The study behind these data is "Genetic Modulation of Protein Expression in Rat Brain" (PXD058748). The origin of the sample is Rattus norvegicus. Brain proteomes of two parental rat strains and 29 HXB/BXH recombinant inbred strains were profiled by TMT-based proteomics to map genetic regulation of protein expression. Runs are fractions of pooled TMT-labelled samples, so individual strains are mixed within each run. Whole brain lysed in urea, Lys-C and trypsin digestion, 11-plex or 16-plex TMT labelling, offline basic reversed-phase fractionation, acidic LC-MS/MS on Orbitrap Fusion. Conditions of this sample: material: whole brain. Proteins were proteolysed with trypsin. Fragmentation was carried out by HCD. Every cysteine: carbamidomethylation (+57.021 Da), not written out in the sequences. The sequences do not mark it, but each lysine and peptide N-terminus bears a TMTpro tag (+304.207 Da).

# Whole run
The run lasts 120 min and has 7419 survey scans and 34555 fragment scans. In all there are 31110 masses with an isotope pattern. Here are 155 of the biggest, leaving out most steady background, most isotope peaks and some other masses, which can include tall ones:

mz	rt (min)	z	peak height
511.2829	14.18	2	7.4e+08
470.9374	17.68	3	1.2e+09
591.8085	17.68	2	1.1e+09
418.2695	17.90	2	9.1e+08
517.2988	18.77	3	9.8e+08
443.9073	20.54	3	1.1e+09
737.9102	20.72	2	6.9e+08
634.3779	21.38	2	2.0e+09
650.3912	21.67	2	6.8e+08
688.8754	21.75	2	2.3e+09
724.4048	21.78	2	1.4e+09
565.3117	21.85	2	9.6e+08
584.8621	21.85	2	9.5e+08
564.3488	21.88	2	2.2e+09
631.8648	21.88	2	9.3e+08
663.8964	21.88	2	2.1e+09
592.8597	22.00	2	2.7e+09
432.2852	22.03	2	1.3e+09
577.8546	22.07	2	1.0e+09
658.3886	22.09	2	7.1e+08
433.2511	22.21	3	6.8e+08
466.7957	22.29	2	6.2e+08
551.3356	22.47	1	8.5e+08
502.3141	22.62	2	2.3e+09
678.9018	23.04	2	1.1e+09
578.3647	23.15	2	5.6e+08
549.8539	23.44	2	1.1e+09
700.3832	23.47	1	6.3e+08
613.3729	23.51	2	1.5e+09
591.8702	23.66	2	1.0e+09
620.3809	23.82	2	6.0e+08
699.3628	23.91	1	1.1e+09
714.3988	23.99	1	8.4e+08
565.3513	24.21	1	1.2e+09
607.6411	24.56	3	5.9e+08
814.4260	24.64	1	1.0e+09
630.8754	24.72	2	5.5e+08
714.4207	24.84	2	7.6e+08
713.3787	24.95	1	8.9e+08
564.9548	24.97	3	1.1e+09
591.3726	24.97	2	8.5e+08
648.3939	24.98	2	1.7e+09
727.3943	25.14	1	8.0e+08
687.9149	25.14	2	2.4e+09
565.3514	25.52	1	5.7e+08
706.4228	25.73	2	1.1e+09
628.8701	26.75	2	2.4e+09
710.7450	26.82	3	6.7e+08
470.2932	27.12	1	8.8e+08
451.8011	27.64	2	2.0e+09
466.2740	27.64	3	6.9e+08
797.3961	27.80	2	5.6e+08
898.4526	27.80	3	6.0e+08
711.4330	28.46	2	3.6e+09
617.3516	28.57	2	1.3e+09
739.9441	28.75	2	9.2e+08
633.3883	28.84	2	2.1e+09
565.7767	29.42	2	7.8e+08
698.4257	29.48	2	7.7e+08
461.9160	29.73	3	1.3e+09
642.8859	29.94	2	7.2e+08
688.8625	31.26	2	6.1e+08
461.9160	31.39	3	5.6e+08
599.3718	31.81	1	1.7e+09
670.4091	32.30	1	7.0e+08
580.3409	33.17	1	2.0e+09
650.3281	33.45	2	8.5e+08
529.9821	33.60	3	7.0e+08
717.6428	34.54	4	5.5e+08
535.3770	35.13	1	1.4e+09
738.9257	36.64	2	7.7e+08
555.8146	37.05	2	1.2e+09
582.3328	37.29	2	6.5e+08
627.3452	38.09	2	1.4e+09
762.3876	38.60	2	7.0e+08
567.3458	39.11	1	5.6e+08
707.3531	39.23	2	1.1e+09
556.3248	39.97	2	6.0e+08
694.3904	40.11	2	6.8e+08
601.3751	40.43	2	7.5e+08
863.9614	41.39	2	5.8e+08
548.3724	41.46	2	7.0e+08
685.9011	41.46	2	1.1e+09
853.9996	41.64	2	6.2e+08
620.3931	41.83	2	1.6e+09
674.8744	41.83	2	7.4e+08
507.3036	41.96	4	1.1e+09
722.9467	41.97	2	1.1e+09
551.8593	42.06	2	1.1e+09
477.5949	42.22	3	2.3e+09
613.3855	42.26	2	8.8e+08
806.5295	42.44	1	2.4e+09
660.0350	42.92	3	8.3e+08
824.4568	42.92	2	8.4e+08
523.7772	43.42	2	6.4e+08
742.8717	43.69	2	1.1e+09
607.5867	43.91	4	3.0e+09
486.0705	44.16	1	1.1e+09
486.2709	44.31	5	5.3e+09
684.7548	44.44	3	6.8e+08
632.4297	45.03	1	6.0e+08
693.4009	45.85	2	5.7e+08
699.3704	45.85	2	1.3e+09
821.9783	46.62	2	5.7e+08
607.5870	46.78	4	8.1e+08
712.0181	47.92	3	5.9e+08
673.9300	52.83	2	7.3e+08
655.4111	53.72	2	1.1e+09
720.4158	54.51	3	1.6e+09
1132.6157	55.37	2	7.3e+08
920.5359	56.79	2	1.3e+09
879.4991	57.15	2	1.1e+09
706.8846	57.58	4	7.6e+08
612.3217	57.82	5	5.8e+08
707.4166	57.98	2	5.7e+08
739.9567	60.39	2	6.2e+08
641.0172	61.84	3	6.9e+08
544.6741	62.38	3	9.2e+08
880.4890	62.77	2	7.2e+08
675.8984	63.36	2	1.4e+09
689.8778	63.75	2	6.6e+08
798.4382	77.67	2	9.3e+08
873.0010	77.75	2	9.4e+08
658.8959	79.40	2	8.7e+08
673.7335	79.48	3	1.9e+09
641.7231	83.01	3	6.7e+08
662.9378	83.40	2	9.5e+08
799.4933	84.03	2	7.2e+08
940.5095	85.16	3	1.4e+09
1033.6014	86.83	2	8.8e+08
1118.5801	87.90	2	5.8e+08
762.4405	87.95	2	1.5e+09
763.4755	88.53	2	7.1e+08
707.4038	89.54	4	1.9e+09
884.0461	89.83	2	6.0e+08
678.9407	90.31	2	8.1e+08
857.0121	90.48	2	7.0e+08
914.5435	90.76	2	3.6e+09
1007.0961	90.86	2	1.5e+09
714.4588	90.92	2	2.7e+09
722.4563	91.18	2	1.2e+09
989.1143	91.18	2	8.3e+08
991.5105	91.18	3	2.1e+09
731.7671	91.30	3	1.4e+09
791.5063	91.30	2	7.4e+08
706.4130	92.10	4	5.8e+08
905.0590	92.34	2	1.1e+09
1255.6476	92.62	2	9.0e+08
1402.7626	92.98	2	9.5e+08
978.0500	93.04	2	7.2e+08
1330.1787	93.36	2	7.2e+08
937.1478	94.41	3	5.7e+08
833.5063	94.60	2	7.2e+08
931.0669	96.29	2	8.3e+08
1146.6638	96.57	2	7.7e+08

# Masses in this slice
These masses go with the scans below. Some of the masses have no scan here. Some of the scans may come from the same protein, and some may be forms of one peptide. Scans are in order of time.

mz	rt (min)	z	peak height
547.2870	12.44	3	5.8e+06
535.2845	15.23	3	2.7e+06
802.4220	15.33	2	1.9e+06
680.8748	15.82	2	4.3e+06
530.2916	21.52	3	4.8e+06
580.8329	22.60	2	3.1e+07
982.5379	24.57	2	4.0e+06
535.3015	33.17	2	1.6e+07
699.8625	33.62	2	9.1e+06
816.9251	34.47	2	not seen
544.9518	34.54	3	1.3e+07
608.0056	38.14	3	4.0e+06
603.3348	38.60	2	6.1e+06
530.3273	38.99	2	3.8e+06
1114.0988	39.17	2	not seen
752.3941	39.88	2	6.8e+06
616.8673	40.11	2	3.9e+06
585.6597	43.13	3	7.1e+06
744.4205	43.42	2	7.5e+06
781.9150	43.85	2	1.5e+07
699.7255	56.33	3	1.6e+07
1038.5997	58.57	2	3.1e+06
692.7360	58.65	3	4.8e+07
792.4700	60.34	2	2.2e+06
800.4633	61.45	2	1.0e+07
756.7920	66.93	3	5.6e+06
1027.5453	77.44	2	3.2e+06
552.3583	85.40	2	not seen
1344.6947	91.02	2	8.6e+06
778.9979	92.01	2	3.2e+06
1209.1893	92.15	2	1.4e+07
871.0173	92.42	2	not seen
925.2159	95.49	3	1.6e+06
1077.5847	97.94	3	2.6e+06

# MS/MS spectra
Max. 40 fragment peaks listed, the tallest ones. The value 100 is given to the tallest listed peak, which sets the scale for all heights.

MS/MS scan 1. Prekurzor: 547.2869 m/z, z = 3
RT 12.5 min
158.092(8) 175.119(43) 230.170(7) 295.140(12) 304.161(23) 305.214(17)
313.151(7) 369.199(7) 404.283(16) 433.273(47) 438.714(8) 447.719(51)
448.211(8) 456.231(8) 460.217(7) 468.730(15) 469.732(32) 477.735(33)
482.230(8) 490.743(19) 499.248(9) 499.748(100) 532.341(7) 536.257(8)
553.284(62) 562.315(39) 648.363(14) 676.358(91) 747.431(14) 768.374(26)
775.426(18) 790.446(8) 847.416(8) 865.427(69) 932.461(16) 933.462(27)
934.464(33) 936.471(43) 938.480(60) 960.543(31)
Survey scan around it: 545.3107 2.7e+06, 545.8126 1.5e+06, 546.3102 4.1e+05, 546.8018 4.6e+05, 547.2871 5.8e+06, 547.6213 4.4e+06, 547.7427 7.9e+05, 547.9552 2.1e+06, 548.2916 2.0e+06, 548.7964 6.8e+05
Ion assignments: 175.119: y1 | 369.199: y3 | 456.231: y4 | 553.284: y5 | 768.374: y7 | 865.427: y8 | 433.273: b1 | 562.315: b2 | 676.358: b3 | 775.426: b4 | 158.092: y1-NH3 | 536.257: y5-NH3 | 847.416: y8-H2O | 648.363: a3 | 747.431: a4 | 295.140: int PSQ-H2O | 313.151: int PSQ | 305.214: tag ion
Possible peptides: {"QENVPSQPSHGR": "almost certain"}

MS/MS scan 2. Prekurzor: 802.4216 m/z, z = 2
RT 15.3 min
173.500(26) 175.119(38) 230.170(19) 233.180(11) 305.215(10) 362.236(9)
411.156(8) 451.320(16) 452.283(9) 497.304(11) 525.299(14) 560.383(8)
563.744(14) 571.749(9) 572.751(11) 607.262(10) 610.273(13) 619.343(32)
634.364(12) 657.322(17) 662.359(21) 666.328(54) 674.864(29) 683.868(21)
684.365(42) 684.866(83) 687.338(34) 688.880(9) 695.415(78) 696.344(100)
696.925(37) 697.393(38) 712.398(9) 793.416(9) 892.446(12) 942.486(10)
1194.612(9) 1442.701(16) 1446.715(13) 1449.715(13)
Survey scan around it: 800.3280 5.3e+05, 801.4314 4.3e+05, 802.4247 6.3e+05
Ion assignments: 451.320: y1 | 712.398: y3 | 942.486: y5 | 362.236: b1 | 525.299: b2 | 662.359: b3 | 892.446: b5 | 497.304: a2 | 634.364: a3 | 793.416: prec-H2O²⁺ | 305.215: tag ion
Possible peptides: {"GYHTECTK": "highly likely"}

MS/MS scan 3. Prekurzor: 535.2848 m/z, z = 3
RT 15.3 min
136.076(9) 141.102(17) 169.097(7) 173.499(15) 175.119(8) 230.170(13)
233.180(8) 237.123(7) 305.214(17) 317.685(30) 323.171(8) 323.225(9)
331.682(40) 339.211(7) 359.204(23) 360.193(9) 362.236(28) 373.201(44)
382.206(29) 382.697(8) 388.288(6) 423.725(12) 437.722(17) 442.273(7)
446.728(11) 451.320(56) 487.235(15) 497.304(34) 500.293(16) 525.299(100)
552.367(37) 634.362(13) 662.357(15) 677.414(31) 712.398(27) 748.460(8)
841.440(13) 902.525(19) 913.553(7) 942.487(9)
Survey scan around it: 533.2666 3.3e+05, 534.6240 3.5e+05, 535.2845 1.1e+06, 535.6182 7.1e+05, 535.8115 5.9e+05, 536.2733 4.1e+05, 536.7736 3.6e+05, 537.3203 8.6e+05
The same neutral mass as scan 2, at another charge and at about the same time. Recurring here: that scan's b1, b2, b3, y1, y3 and y5.
Ion assignments: 451.320: y1 | 552.367: y2 | 712.398: y3 | 841.440: y4 | 942.487: y5 | 362.236: b1 | 525.299: b2 | 662.357: b3 | 331.682: b3²⁺ | 382.206: b4²⁺ | 446.728: b5²⁺ | 373.201: b4-H2O²⁺ | 437.722: b5-H2O²⁺ | 497.304: a2 | 634.362: a3 | 136.076: imm(Y) | 305.214: tag ion
Possible peptides: {"GYHTECTK": "almost certain"}

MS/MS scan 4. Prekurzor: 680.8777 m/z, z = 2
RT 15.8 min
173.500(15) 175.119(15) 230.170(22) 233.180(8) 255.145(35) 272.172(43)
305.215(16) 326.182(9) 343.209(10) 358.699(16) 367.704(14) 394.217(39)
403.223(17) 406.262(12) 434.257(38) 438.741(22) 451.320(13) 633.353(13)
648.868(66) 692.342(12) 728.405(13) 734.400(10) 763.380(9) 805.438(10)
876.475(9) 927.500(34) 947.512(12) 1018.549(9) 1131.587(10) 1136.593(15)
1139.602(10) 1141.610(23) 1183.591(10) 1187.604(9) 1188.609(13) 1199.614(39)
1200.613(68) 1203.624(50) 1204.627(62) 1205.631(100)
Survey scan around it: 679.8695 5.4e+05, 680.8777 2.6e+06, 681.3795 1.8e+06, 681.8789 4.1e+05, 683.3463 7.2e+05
Ion assignments: 175.119: y1 | 272.172: y2 | 343.209: y3 | 728.405: y8 | 927.500: y10 | 434.257: b1 | 633.353: b3 | 734.400: b4 | 805.438: b5 | 876.475: b6 | 947.512: b7 | 1018.549: b8 | 255.145: y2-NH3 | 326.182: y3-NH3 | 406.262: a1 | 305.215: tag ion
Possible peptides: {"EAQTAAAAAPR": "almost certain"}

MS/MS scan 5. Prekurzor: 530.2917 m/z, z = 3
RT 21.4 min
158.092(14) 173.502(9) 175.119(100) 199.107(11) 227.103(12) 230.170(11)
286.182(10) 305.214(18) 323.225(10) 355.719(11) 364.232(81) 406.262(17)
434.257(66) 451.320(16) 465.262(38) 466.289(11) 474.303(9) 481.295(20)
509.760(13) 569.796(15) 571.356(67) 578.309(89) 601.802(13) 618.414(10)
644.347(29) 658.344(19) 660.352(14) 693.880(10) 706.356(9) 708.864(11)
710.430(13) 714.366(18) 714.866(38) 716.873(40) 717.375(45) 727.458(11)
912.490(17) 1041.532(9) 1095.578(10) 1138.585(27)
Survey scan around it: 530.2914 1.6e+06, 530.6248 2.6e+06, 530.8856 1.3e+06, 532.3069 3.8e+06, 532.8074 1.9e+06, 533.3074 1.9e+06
Ion assignments: 175.119: y1 | 474.303: y4 | 571.356: y5 | 286.182: y5²⁺ | 727.458: y6 | 364.232: y6²⁺ | 465.262: y8²⁺ | 578.309: y10²⁺ | 434.257: b1 | 660.352: b3 | 509.760: b6²⁺ | 601.802: b8²⁺ | 658.344: b9²⁺ | 158.092: y1-NH3 | 710.430: y6-NH3 | 355.719: y6-NH3²⁺ | 912.490: y8-NH3 | 1041.532: y9-NH3 | 1138.585: y10-NH3 | 569.796: y10-NH3²⁺ | 406.262: a1 | 199.107: int PE-CO | 227.103: int PE | 305.214: tag ion
Possible peptides: {"EPESDRPSLVR": "almost certain"}

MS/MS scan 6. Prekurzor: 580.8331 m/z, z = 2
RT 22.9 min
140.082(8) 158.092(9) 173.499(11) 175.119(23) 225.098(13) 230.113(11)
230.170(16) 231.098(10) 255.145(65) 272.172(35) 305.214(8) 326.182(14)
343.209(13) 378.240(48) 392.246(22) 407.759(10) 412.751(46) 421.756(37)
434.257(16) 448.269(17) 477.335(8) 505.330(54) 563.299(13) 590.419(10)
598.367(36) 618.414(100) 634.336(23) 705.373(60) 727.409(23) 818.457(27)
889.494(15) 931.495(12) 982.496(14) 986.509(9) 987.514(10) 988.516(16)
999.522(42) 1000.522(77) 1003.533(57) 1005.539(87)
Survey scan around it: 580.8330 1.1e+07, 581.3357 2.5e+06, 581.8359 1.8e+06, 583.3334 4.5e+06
Ion assignments: 175.119: y1 | 272.172: y2 | 343.209: y3 | 598.367: y6 | 727.409: y7 | 434.257: b1 | 563.299: b2 | 634.336: b3 | 705.373: b4 | 818.457: b5 | 889.494: b6 | 158.092: y1-NH3 | 255.145: y2-NH3 | 326.182: y3-NH3 | 305.214: tag ion
Possible peptides: {"EEAALAPR": "almost certain"}

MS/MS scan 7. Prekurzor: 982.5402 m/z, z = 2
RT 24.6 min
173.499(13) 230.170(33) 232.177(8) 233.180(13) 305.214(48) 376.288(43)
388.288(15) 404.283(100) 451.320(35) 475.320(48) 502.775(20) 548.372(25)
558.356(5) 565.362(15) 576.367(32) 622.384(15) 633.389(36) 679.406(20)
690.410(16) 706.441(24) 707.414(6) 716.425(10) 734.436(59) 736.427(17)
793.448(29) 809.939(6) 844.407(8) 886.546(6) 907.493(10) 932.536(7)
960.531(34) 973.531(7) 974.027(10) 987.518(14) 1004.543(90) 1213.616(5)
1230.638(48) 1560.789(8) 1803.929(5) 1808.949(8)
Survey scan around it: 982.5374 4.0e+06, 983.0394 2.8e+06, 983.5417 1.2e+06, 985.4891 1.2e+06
Ion assignments: 451.320: y1 | 565.362: y2 | 622.384: y3 | 679.406: y4 | 736.427: y5 | 793.448: y6 | 907.493: y7 | 1004.543: y8 | 502.775: y8²⁺ | 1230.638: y10 | 1560.789: y14 | 404.283: b1 | 475.320: b2 | 576.367: b3 | 633.389: b4 | 734.436: b5 | 960.531: b7 | 987.518: y8-NH3 | 1213.616: y10-NH3 | 558.356: b3-H2O | 716.425: b5-H2O | 376.288: a1 | 548.372: a3 | 706.441: a5 | 932.536: a7 | 973.531: prec-H2O²⁺ | 974.027: prec-NH3²⁺ | 305.214: tag ion
Possible peptides: {"VATGTPEPNGGGGNK": "almost certain"}

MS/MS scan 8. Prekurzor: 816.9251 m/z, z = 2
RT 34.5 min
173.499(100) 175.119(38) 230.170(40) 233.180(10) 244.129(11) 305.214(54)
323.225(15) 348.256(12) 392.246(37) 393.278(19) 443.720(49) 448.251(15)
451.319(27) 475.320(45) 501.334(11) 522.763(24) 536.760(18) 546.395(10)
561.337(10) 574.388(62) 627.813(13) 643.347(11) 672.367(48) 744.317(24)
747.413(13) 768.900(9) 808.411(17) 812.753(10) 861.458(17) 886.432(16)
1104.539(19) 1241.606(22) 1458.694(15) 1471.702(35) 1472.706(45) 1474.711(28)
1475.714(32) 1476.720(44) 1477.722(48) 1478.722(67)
Ion assignments: 175.119: y1 | 448.251: y4 | 561.337: y5 | 747.413: y6 | 861.458: y7 | 1104.539: y9 | 1241.606: y10 | 392.246: b1 | 643.347: b3 | 886.432: b5 | 443.720: b5²⁺ | 536.760: b6²⁺ | 627.813: b8-H2O²⁺ | 808.411: prec-NH3²⁺ | 305.214: tag ion
Possible peptides: {"SHNENWLSVSR": "almost certain"}

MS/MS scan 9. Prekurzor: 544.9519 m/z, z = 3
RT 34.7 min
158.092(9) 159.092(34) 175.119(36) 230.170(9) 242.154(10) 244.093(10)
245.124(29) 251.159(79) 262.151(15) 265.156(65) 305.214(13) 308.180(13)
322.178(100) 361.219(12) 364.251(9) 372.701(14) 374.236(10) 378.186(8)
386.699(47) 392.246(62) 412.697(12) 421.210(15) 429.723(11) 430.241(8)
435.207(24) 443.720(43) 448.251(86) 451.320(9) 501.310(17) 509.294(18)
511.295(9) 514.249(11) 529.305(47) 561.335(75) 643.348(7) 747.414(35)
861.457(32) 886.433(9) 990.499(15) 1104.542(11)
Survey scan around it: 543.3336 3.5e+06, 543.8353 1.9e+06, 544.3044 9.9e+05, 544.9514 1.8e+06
The same neutral mass as scan 8, at another charge and at about the same time. Shared peaks include scan 8's b5, b5²⁺, y1, y4, y5, y6, y7 and y9.
Ion assignments: 175.119: y1 | 262.151: y2 | 361.219: y3 | 448.251: y4 | 561.335: y5 | 747.414: y6 | 861.457: y7 | 990.499: y8 | 1104.542: y9 | 392.246: b1 | 529.305: b2 | 265.156: b2²⁺ | 643.348: b3 | 322.178: b3²⁺ | 386.699: b4²⁺ | 886.433: b5 | 443.720: b5²⁺ | 158.092: y1-NH3 | 245.124: y2-NH3 | 430.241: y4-H2O | 511.295: b2-H2O | 378.186: b4-NH3²⁺ | 435.207: b5-NH3²⁺ | 364.251: a1 | 501.310: a2 | 244.093: int NE | 159.092: imm(W) | 305.214: tag ion
Possible peptides: {"SHNENWLSVSR": "almost certain"}

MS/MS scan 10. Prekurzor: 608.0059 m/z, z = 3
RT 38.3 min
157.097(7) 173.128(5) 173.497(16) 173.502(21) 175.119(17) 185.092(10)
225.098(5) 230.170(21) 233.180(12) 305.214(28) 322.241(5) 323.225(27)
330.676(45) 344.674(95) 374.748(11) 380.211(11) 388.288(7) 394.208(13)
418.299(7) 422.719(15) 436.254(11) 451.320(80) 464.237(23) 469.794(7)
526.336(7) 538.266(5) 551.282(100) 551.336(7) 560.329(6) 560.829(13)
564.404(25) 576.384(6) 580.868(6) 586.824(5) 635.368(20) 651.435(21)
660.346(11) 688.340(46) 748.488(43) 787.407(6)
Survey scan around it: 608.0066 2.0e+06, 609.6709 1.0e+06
Ion assignments: 451.320: y1 | 564.404: y2 | 651.435: y3 | 748.488: y4 | 374.748: y4²⁺ | 436.254: b1 | 551.282: b2 | 688.340: b3 | 344.674: b3²⁺ | 787.407: b4 | 394.208: b4²⁺ | 422.719: b5²⁺ | 464.237: b6-H2O²⁺ | 660.346: a3 | 157.097: int VG | 185.092: int PS | 305.214: tag ion
Possible peptides: {"MDHVGTEPSIK": "almost certain"}

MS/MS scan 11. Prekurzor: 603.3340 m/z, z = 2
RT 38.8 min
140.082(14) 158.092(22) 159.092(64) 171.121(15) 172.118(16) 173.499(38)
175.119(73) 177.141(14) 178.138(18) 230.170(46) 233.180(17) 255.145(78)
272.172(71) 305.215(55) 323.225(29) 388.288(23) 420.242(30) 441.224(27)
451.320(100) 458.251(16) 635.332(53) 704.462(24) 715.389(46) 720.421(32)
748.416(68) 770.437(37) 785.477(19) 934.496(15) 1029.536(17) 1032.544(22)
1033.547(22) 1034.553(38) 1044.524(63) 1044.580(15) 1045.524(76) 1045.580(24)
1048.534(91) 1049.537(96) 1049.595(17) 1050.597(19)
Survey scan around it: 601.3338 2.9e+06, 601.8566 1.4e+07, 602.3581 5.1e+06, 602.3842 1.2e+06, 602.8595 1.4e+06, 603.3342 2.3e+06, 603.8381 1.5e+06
Ion assignments: 175.119: y1 | 272.172: y2 | 458.251: y3 | 715.389: y6 | 635.332: b4 | 748.416: b5 | 934.496: b6 | 158.092: y1-NH3 | 255.145: y2-NH3 | 441.224: y3-NH3 | 720.421: a5 | 159.092: imm(W) | 305.215: tag ion
Possible peptides: {"GESGIWPR": "almost certain"}

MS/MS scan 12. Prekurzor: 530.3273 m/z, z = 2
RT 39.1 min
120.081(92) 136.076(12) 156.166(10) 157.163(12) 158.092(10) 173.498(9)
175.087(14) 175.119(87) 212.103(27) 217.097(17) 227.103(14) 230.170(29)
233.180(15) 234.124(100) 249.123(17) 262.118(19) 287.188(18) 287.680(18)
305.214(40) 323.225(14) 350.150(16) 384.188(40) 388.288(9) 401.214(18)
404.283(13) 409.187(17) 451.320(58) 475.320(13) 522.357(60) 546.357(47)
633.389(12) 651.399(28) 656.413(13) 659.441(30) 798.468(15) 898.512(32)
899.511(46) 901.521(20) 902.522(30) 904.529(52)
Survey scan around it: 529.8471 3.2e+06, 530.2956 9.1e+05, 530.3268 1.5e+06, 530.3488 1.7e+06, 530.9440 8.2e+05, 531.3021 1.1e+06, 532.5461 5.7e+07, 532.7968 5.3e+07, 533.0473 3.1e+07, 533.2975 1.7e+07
Ion assignments: no assignments
Possible peptides: no reliable match

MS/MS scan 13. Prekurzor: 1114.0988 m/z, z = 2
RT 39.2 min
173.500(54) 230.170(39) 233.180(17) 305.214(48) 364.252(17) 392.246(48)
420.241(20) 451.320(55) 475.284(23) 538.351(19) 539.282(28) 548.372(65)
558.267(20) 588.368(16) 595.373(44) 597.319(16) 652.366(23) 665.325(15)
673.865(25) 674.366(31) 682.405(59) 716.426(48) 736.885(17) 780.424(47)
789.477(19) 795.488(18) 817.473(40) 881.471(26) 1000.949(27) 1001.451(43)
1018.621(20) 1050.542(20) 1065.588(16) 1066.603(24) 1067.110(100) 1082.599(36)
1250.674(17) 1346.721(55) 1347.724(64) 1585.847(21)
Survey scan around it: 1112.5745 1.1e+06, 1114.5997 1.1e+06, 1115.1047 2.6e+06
Ion assignments: 451.320: y1 | 538.351: y2 | 595.373: y3 | 682.405: y4 | 795.488: y5 | 1346.721: y10 | 673.865: y10²⁺ | 392.246: b1 | 539.282: b2 | 652.366: b3 | 780.424: b4 | 881.471: b5 | 475.284: b2-CH4SO | 588.368: b3-CH4SO | 716.426: b4-CH4SO | 817.473: b5-CH4SO | 364.252: a1 | 665.325: int PPDQNL | 305.214: tag ion | 674.366: y10²⁺ 13C | 1347.724: y10 13C
Possible peptides: {"SM(+15.99)LQTPPDQNLSGSK": "almost certain"}

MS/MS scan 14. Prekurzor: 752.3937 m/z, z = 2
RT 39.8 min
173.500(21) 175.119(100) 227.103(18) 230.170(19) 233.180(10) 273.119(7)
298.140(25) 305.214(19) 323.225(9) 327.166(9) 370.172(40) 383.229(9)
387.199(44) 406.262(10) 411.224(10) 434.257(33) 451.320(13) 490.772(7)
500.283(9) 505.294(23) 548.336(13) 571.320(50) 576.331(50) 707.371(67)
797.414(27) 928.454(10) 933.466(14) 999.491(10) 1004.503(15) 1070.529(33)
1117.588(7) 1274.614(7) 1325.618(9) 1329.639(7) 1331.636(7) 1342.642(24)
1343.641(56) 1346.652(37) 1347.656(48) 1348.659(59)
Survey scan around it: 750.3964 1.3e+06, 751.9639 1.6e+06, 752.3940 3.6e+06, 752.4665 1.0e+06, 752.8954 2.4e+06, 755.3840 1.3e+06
Ion assignments: 175.119: y1 | 387.199: y3 | 500.283: y4 | 571.320: y5 | 797.414: y7 | 928.454: y8 | 999.491: y9 | 1070.529: y10 | 434.257: b1 | 505.294: b2 | 576.331: b3 | 707.371: b4 | 933.466: b6 | 1004.503: b7 | 1117.588: b8 | 273.119: y2-NH3 | 370.172: y3-NH3 | 406.262: a1 | 548.336: a3 | 227.103: int PE | 298.140: int PEA | 411.224: int PEAI | 305.214: tag ion
Possible peptides: {"EAAMPEAIPDR": "almost certain"}

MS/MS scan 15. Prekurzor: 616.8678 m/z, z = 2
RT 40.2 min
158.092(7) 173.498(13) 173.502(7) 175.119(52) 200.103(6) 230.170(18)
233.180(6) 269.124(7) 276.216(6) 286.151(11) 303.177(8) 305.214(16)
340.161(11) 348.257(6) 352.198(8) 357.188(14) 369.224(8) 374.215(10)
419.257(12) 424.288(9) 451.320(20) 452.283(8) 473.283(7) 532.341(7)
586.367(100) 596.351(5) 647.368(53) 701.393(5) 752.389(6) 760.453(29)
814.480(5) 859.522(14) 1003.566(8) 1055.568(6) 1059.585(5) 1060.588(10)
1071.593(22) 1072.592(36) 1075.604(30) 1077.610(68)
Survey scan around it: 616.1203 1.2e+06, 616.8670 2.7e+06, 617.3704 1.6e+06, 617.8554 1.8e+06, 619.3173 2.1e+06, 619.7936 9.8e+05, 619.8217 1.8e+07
Ion assignments: 175.119: y1 | 303.177: y2 | 374.215: y3 | 473.283: y4 | 586.367: y5 | 701.393: y6 | 814.480: y7 | 419.257: b1 | 532.341: b2 | 647.368: b3 | 760.453: b4 | 859.522: b5 | 158.092: y1-NH3 | 286.151: y2-NH3 | 357.188: y3-NH3 | 200.103: int AQ | 305.214: tag ion
Possible peptides: {"NIDLVAQR": "almost certain"}

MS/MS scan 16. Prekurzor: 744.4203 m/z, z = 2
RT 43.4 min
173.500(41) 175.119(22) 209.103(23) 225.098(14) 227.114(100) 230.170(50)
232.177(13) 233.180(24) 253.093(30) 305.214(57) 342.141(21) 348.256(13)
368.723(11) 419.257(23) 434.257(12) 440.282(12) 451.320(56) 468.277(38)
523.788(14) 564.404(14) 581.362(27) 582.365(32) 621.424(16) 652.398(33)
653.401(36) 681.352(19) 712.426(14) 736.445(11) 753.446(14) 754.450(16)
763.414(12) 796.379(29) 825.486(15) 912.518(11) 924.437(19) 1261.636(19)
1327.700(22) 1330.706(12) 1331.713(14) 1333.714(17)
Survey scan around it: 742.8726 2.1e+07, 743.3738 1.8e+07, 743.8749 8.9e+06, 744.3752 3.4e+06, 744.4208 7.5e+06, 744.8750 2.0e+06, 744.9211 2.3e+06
Ion assignments: 451.320: y1 | 564.404: y2 | 419.257: b1 | 681.352: b3 | 796.379: b4 | 924.437: b5 | 305.214: tag ion
Possible peptides: {"NFDDQLK": "almost certain"}

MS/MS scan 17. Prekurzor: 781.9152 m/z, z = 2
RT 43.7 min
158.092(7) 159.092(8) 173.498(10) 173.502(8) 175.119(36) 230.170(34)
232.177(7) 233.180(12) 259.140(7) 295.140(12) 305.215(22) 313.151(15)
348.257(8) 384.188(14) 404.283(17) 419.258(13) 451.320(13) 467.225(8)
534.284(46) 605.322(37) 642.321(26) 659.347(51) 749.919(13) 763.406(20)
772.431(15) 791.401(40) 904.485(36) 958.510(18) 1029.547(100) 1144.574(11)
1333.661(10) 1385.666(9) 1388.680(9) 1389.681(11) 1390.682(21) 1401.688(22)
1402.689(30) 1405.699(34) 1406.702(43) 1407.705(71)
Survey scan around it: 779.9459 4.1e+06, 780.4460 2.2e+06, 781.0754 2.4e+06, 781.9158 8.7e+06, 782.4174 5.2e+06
Ion assignments: 175.119: y1 | 659.347: y6 | 772.431: y7 | 958.510: y8 | 1029.547: y9 | 1144.574: y10 | 419.258: b1 | 534.284: b2 | 605.322: b3 | 791.401: b4 | 904.485: b5 | 158.092: y1-NH3 | 259.140: y2-NH3 | 642.321: y6-NH3 | 763.406: a4 | 295.140: int PSQ-H2O | 313.151: int PSQ | 384.188: int PSQA | 159.092: imm(W) | 305.215: tag ion
Possible peptides: {"NDAWLPSQATR": "almost certain"}

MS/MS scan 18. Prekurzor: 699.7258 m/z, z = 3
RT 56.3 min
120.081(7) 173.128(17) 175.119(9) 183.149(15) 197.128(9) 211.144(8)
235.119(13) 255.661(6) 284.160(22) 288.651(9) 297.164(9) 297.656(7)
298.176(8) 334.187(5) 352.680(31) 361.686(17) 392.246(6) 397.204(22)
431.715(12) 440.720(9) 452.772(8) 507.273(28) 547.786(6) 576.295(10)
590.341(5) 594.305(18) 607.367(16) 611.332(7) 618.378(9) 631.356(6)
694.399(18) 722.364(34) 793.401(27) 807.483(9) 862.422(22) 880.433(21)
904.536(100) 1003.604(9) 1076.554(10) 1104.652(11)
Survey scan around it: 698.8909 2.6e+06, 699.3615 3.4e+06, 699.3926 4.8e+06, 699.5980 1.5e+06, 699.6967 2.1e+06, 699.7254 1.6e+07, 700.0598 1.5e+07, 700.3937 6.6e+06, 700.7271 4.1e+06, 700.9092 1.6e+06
Ion assignments: 175.119: y1 | 255.661: y4²⁺ | 607.367: y5 | 694.399: y6 | 807.483: y7 | 904.536: y8 | 452.772: y8²⁺ | 1003.604: y9 | 1104.652: y10 | 392.246: b1 | 507.273: b2 | 594.305: b3 | 722.364: b4 | 793.401: b5 | 880.433: b6 | 590.341: y5-NH3 | 576.295: b3-H2O | 862.422: b6-H2O | 1076.554: b8-H2O | 183.149: int PL-CO | 197.128: int VP | 211.144: int PL | 235.119: int PH | 298.176: int TVP | 334.187: int PHV | 631.356: int PLSPHV
Possible peptides: {"SDSQASLTVPLSPHVVR": "almost certain"}

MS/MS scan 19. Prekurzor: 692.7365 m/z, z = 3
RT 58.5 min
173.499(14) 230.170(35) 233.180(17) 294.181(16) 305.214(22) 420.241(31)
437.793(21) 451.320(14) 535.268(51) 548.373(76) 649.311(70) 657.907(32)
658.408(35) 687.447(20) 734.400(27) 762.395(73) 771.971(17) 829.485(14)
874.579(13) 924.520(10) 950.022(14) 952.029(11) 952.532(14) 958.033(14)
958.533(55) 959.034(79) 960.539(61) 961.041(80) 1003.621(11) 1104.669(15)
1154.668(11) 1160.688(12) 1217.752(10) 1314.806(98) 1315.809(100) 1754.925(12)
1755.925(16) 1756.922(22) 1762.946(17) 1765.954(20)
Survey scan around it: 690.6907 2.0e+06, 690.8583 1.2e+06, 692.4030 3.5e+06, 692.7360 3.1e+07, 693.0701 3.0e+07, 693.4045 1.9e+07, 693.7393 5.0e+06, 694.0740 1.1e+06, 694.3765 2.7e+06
Ion assignments: 451.320: y1 | 548.373: y2 | 874.579: y5 | 437.793: y5²⁺ | 1003.621: y6 | 1104.669: y7 | 1217.752: y8 | 1314.806: y9 | 657.907: y9²⁺ | 420.241: b1 | 535.268: b2 | 649.311: b3 | 762.395: b4 | 687.447: y3-NH3 | 734.400: a4 | 305.214: tag ion | 658.408: y9²⁺ 13C | 1315.809: y9 13C
Possible peptides: {"DDNLPLTEAVRPK": "almost certain"}

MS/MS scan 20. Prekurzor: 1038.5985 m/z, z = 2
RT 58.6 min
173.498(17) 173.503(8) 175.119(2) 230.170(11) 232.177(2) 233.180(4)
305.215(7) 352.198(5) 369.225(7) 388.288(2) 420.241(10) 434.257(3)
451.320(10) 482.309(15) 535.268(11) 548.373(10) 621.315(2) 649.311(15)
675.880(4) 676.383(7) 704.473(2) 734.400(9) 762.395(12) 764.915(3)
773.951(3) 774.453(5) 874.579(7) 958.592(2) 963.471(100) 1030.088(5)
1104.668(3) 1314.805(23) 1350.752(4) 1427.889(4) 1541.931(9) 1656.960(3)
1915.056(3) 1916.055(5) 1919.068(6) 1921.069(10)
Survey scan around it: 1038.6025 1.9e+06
The same neutral mass as scan 19, at another charge and at about the same time. Shared peaks include that scan's b2, b3, b4, y1, y2, y5, y7 and y9.
Ion assignments: 451.320: y1 | 548.373: y2 | 704.473: y3 | 874.579: y5 | 1104.668: y7 | 1314.805: y9 | 1427.889: y10 | 1541.931: y11 | 1656.960: y12 | 420.241: b1 | 535.268: b2 | 649.311: b3 | 762.395: b4 | 764.915: b11²⁺ | 621.315: a3 | 734.400: a4 | 1030.088: prec-NH3²⁺ | 305.215: tag ion
Possible peptides: {"DDNLPLTEAVRPK": "almost certain"}

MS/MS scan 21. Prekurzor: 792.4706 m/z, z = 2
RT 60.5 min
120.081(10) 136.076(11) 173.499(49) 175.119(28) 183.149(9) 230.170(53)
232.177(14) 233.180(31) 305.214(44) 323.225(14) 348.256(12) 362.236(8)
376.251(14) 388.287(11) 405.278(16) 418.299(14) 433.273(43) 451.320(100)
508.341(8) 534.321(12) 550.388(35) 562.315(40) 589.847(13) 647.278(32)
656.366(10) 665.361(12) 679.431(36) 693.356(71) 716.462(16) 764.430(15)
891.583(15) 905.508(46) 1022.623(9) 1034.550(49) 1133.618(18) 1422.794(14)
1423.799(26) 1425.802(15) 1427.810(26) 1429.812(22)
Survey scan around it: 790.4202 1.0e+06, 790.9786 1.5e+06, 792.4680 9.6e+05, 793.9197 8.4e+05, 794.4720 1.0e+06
Ion assignments: 451.320: y1 | 550.388: y2 | 679.431: y3 | 891.583: y5 | 1022.623: y6 | 433.273: b1 | 562.315: b2 | 693.356: b3 | 905.508: b5 | 1034.550: b6 | 1133.618: b7 | 405.278: a1 | 534.321: a2 | 665.361: a3 | 305.214: tag ion
Possible peptides: {"QEMVIEVK": "almost certain"}

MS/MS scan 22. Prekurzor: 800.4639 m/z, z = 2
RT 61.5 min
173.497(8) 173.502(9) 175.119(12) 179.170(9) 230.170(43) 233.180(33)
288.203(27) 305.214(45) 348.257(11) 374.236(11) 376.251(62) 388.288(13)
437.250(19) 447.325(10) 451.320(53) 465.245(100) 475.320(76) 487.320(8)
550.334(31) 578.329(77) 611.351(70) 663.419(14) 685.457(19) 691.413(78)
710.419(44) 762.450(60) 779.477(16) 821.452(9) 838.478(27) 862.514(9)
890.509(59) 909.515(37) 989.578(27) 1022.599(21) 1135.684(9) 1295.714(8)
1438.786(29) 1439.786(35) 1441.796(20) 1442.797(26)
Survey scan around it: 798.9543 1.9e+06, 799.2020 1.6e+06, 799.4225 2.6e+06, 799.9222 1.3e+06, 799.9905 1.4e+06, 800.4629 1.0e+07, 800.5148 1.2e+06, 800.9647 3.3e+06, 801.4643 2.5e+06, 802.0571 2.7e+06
Ion assignments: 451.320: y1 | 611.351: y2 | 710.419: y3 | 838.478: y4 | 909.515: y5 | 1022.599: y6 | 1135.684: y7 | 465.245: b1 | 578.329: b2 | 691.413: b3 | 762.450: b4 | 890.509: b5 | 989.578: b6 | 821.452: y4-NH3 | 437.250: a1 | 550.334: a2 | 663.419: a3 | 862.514: a5 | 305.214: tag ion
Possible peptides: {"CILAQVCK": "almost certain"}

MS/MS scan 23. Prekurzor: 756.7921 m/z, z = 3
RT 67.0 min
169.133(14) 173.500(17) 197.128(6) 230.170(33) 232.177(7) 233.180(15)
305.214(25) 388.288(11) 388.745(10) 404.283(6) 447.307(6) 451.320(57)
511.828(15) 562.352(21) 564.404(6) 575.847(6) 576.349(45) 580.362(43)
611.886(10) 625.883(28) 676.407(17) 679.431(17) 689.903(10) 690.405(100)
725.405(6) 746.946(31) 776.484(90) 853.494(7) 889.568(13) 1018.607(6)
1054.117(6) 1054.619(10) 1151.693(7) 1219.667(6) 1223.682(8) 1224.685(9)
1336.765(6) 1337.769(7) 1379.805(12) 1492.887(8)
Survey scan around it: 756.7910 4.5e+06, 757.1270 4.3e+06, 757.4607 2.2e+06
Ion assignments: 451.320: y1 | 580.362: y2 | 679.431: y3 | 776.484: y4 | 388.745: y4²⁺ | 889.568: y5 | 1018.607: y6 | 447.307: b3²⁺ | 511.828: b4²⁺ | 1151.693: b5 | 576.349: b5²⁺ | 625.883: b6²⁺ | 1379.805: b7 | 690.405: b7²⁺ | 1492.887: b8 | 746.946: b8²⁺ | 562.352: y2-H2O | 169.133: int PV-CO | 197.128: int PV | 305.214: tag ion
Possible peptides: {"GKVEEVELPVEK": "almost certain"}

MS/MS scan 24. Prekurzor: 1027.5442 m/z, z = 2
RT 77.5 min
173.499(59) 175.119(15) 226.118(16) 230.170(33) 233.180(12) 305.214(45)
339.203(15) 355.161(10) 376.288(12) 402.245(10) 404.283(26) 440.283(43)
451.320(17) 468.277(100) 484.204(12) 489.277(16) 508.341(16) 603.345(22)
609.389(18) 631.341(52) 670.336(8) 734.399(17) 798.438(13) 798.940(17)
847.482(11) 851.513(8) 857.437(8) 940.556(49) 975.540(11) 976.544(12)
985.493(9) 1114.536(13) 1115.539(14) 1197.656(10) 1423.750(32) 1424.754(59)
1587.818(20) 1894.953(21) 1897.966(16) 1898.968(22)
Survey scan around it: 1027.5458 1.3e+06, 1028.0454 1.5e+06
Ion assignments: 175.119: y1 | 402.245: y4 | 489.277: y5 | 940.556: y9 | 1197.656: y11 | 1423.750: y13 | 468.277: b1 | 631.341: b2 | 857.437: b4 | 985.493: b5 | 1114.536: b6 | 440.283: a1 | 603.345: a2 | 226.118: int PQ | 339.203: int PQL | 355.161: int PEQ | 484.204: int PEQE | 305.214: tag ion | 1115.539: b6 13C
Possible peptides: {"YYPEQEPQLLSGIGR": "almost certain"}
Likely co-fragmented peptide: VNDTIQIDLETGK [z=2] - 451.320: y1 | 508.341: y2 | 609.389: y3 | 734.399: b4 | 847.482: b5 | 851.513: y5 | 975.540: b6

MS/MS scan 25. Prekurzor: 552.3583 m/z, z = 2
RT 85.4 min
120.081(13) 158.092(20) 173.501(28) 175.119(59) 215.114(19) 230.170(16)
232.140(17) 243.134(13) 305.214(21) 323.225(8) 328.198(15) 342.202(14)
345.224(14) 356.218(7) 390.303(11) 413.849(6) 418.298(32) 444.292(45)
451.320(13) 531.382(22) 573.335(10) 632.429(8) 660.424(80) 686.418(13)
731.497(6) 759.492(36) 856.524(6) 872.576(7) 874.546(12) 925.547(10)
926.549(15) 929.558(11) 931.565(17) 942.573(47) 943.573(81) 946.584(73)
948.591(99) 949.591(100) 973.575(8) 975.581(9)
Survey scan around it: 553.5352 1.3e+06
Ion assignments: 175.119: y1 | 232.140: y2 | 345.224: y3 | 444.292: y4 | 573.335: y5 | 686.418: y6 | 418.298: b1 | 531.382: b2 | 660.424: b3 | 759.492: b4 | 872.576: b5 | 158.092: y1-NH3 | 215.114: y2-NH3 | 328.198: y3-NH3 | 390.303: a1 | 632.429: a3 | 731.497: a4 | 342.202: int LEV | 305.214: tag ion
Possible peptides: {"LLEVIGR": "about even", "LLEVLGR": "about even"}
Mass alone cannot separate the I and L versions.

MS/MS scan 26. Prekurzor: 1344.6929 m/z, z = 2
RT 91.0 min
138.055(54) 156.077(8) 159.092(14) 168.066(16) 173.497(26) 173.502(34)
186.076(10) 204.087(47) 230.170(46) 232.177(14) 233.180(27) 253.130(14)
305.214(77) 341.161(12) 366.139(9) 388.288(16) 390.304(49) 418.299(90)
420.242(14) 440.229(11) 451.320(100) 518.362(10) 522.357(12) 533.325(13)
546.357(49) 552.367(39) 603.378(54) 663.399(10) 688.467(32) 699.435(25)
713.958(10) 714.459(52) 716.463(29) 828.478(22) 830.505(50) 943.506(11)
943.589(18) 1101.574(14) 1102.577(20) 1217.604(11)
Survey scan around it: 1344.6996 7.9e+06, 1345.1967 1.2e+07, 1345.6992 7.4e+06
Ion assignments: 451.320: y1 | 552.367: y2 | 699.435: y3 | 828.478: y4 | 943.506: y5 | 1101.574: y7 | 418.299: b1 | 546.357: b2 | 603.378: b3 | 716.463: b4 | 830.505: b5 | 943.589: b6 | 390.304: a1 | 518.362: a2 | 688.467: a4 | 305.214: tag ion
Possible peptides: {"LQGINLGLEDDDGTDEFTK": "almost certain"}

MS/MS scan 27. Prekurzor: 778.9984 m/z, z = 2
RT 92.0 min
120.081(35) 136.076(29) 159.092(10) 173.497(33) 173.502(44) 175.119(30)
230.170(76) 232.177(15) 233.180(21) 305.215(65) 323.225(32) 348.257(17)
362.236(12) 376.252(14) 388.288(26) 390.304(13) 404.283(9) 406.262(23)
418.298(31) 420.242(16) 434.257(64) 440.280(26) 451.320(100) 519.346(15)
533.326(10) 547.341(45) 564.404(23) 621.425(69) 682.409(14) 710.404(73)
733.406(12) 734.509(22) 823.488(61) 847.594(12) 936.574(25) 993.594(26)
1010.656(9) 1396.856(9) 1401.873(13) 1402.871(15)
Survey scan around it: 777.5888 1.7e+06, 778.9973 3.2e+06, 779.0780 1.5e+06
Ion assignments: 451.320: y1 | 564.404: y2 | 621.425: y3 | 734.509: y4 | 847.594: y5 | 1010.656: y6 | 434.257: b1 | 547.341: b2 | 710.404: b3 | 823.488: b4 | 936.574: b5 | 993.594: b6 | 406.262: a1 | 519.346: a2 | 682.409: a3 | 136.076: imm(Y) | 305.215: tag ion
Possible peptides: {"ELYLIGIK": "almost certain"}

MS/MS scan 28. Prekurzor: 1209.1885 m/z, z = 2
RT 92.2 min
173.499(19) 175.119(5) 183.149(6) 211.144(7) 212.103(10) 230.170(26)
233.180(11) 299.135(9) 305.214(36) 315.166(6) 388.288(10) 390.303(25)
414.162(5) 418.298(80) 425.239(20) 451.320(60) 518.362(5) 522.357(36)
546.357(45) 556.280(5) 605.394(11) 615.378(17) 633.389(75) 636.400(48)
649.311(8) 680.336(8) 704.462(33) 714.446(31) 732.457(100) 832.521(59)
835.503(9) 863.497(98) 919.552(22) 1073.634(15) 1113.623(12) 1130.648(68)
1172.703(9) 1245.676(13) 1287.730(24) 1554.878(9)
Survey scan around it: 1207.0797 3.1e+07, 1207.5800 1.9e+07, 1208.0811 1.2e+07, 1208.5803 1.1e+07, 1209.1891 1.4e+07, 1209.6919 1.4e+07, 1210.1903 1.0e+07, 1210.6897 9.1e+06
Ion assignments: 451.320: y1 | 522.357: y2 | 636.400: y3 | 832.521: y5 | 919.552: y6 | 1130.648: y8 | 1245.676: y9 | 1554.878: y12 | 418.298: b1 | 546.357: b2 | 633.389: b3 | 732.457: b4 | 863.497: b5 | 1073.634: b7 | 1172.703: b8 | 1287.730: b9 | 1113.623: y8-NH3 | 615.378: b3-H2O | 714.446: b4-H2O | 390.303: a1 | 518.362: a2 | 605.394: a3 | 704.462: a4 | 835.503: a5 | 183.149: int PL-CO | 211.144: int PL | 212.103: int PN | 299.135: int PNS | 315.166: int QSV | 414.162: int DPNS | 425.239: int PLVD | 305.214: tag ion
Possible peptides: {"LQSVMPLVDPNSPVNAK": "almost certain"}

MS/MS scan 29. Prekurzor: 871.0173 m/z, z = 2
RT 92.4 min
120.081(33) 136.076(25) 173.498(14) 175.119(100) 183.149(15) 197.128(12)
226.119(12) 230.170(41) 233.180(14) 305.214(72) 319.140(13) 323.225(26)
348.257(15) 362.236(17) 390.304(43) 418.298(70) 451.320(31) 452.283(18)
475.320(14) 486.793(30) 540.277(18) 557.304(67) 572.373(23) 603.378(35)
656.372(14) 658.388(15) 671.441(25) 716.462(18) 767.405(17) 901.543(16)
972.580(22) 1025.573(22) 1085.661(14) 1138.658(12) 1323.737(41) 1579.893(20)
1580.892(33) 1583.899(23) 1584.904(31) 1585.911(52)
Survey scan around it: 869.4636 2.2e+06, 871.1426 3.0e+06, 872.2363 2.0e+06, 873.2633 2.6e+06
Ion assignments: 175.119: y1 | 557.304: y5 | 656.372: y6 | 1025.573: y10 | 1138.658: y11 | 1323.737: y13 | 418.298: b1 | 475.320: b2 | 603.378: b3 | 716.462: b4 | 901.543: b6 | 972.580: b7 | 1085.661: b8 | 540.277: y5-NH3 | 390.304: a1 | 197.128: int VP | 305.214: tag ion
Possible peptides: {"IGQLANALVPVADR": "almost certain"}

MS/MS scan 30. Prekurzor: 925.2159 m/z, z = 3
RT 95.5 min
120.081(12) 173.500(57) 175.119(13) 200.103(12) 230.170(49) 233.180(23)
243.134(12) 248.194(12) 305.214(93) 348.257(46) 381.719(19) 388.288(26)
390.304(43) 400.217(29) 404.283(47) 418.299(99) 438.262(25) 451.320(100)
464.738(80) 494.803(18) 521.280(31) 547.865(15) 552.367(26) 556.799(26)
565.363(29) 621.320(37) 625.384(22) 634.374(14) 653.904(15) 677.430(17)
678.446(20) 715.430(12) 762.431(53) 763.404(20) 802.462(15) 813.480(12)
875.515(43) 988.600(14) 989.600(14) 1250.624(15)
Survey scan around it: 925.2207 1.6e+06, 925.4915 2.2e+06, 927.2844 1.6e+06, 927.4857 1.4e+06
Ion assignments: 451.320: y1 | 565.363: y2 | 678.446: y3 | 418.299: b1 | 547.865: b4²⁺ | 653.904: b6²⁺ | 813.480: b9²⁺ | 390.304: a1 | 677.430: int PFK | 120.081: imm(F) | 305.214: tag ion
Possible peptides: {"IPFKPDGVYIEEVLNK": "highly likely"}

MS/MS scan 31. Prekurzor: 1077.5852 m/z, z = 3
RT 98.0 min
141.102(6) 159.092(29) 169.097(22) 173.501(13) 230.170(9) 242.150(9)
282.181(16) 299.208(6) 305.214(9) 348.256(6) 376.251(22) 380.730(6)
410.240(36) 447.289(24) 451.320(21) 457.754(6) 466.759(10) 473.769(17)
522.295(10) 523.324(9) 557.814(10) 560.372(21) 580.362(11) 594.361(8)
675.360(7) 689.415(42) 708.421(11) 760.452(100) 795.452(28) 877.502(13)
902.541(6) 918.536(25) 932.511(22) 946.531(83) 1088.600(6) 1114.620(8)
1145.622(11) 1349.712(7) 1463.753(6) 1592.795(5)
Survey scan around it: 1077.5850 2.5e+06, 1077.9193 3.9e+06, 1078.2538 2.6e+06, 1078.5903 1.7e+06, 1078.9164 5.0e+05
Ion assignments: 451.320: y1 | 580.362: y2 | 708.421: y3 | 795.452: y4 | 932.511: y5 | 466.759: y5²⁺ | 1088.600: y7 | 1145.622: y8 | 1349.712: y10 | 675.360: y10²⁺ | 1463.753: y11 | 1592.795: y12 | 376.251: b1 | 447.289: b2 | 560.372: b3 | 689.415: b4 | 760.452: b5 | 946.531: b6 | 1114.620: b8 | 457.754: y5-H2O²⁺ | 348.256: a1 | 918.536: a6 | 141.102: int PA-CO | 169.097: int PA | 242.150: int LQ | 282.181: int PAL | 410.240: int PALQ | 523.324: int PALQI | 594.361: int PALQIA | 159.092: imm(W) | 305.214: tag ion
Possible peptides: {"AALEAWPALQIAVENGFGGVHSQEK": "almost certain"}

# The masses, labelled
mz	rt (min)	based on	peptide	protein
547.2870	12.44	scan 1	QENVPSQPSHGR	Smcr8
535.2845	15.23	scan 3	GYHTECTK	Rapgef2
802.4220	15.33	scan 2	GYHTECTK	Rapgef2
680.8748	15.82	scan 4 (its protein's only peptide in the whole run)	EAQTAAAAAPR	Sdhb (rests on one peptide)
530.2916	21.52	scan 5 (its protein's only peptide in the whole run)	EPESDRPSLVR	Eif4enif1 (rests on one peptide)
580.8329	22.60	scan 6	EEAALAPR	Grin2b
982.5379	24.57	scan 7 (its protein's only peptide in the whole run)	VATGTPEPNGGGGNK	Slc22a17 (rests on one peptide)
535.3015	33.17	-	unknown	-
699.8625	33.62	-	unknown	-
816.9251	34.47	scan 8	SHNENWLSVSR	Arhgap35
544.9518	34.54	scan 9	SHNENWLSVSR	Arhgap35
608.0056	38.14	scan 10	MDHVGTEPSIK	Rpn2
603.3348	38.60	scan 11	GESGIWPR	Nbea
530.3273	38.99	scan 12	unknown	-
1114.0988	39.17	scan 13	SM(+15.99)LQTPPDQNLSGSK	Srrm2
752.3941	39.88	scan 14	EAAMPEAIPDR	Epb41l2
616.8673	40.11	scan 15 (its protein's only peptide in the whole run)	NIDLVAQR	Vamp7 (rests on one peptide)
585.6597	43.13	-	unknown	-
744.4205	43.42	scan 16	NFDDQLK	Arhgap35
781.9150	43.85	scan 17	NDAWLPSQATR	Trappc12
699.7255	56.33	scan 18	SDSQASLTVPLSPHVVR	Smcr8
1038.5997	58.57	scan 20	DDNLPLTEAVRPK	Syap1
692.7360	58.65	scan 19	DDNLPLTEAVRPK	Syap1
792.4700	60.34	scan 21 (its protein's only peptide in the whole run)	QEMVIEVK	Arhgef17 (rests on one peptide)
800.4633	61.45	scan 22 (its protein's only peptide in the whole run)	CILAQVCK	Fbxl16 (rests on one peptide)
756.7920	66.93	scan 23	GKVEEVELPVEK	Prmt1
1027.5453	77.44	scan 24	YYPEQEPQLLSGIGR	Trappc12
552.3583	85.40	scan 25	LLEVIGR (I or L uncertain)	Hagh
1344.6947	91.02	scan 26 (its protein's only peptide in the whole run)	LQGINLGLEDDDGTDEFTK	Cep97 (rests on one peptide)
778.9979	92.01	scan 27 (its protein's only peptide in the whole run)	ELYLIGIK	Inpp5e (rests on one peptide)
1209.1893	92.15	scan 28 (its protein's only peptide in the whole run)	LQSVMPLVDPNSPVNAK	Fry (rests on one peptide)
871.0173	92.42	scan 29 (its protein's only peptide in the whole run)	IGQLANALVPVADR	Pigq (rests on one peptide)
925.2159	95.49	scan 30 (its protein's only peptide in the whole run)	IPFKPDGVYIEEVLNK	Ogfrl1 (rests on one peptide)
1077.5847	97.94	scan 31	AALEAWPALQIAVENGFGGVHSQEK	Tsr2

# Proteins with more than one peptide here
- Scans 1 and 18: 2 peptides of SMCR8-C9orf72 complex subunit (Smcr8, D3ZJR6). These scans cover residues 385-396 and 486-502 of its 935 residues.
- Scans 8, 9 and 16: 2 peptides of Rho GTPase-activating protein 35 (Arhgap35, P81128). These scans cover residues 173-179 and 287-297 of its 1499 residues.
- Scans 17 and 24: 2 peptides of Trafficking protein particle complex subunit 12 (Trappc12, D3ZE49). These scans cover residues 369-379 and 636-650 of its 798 residues.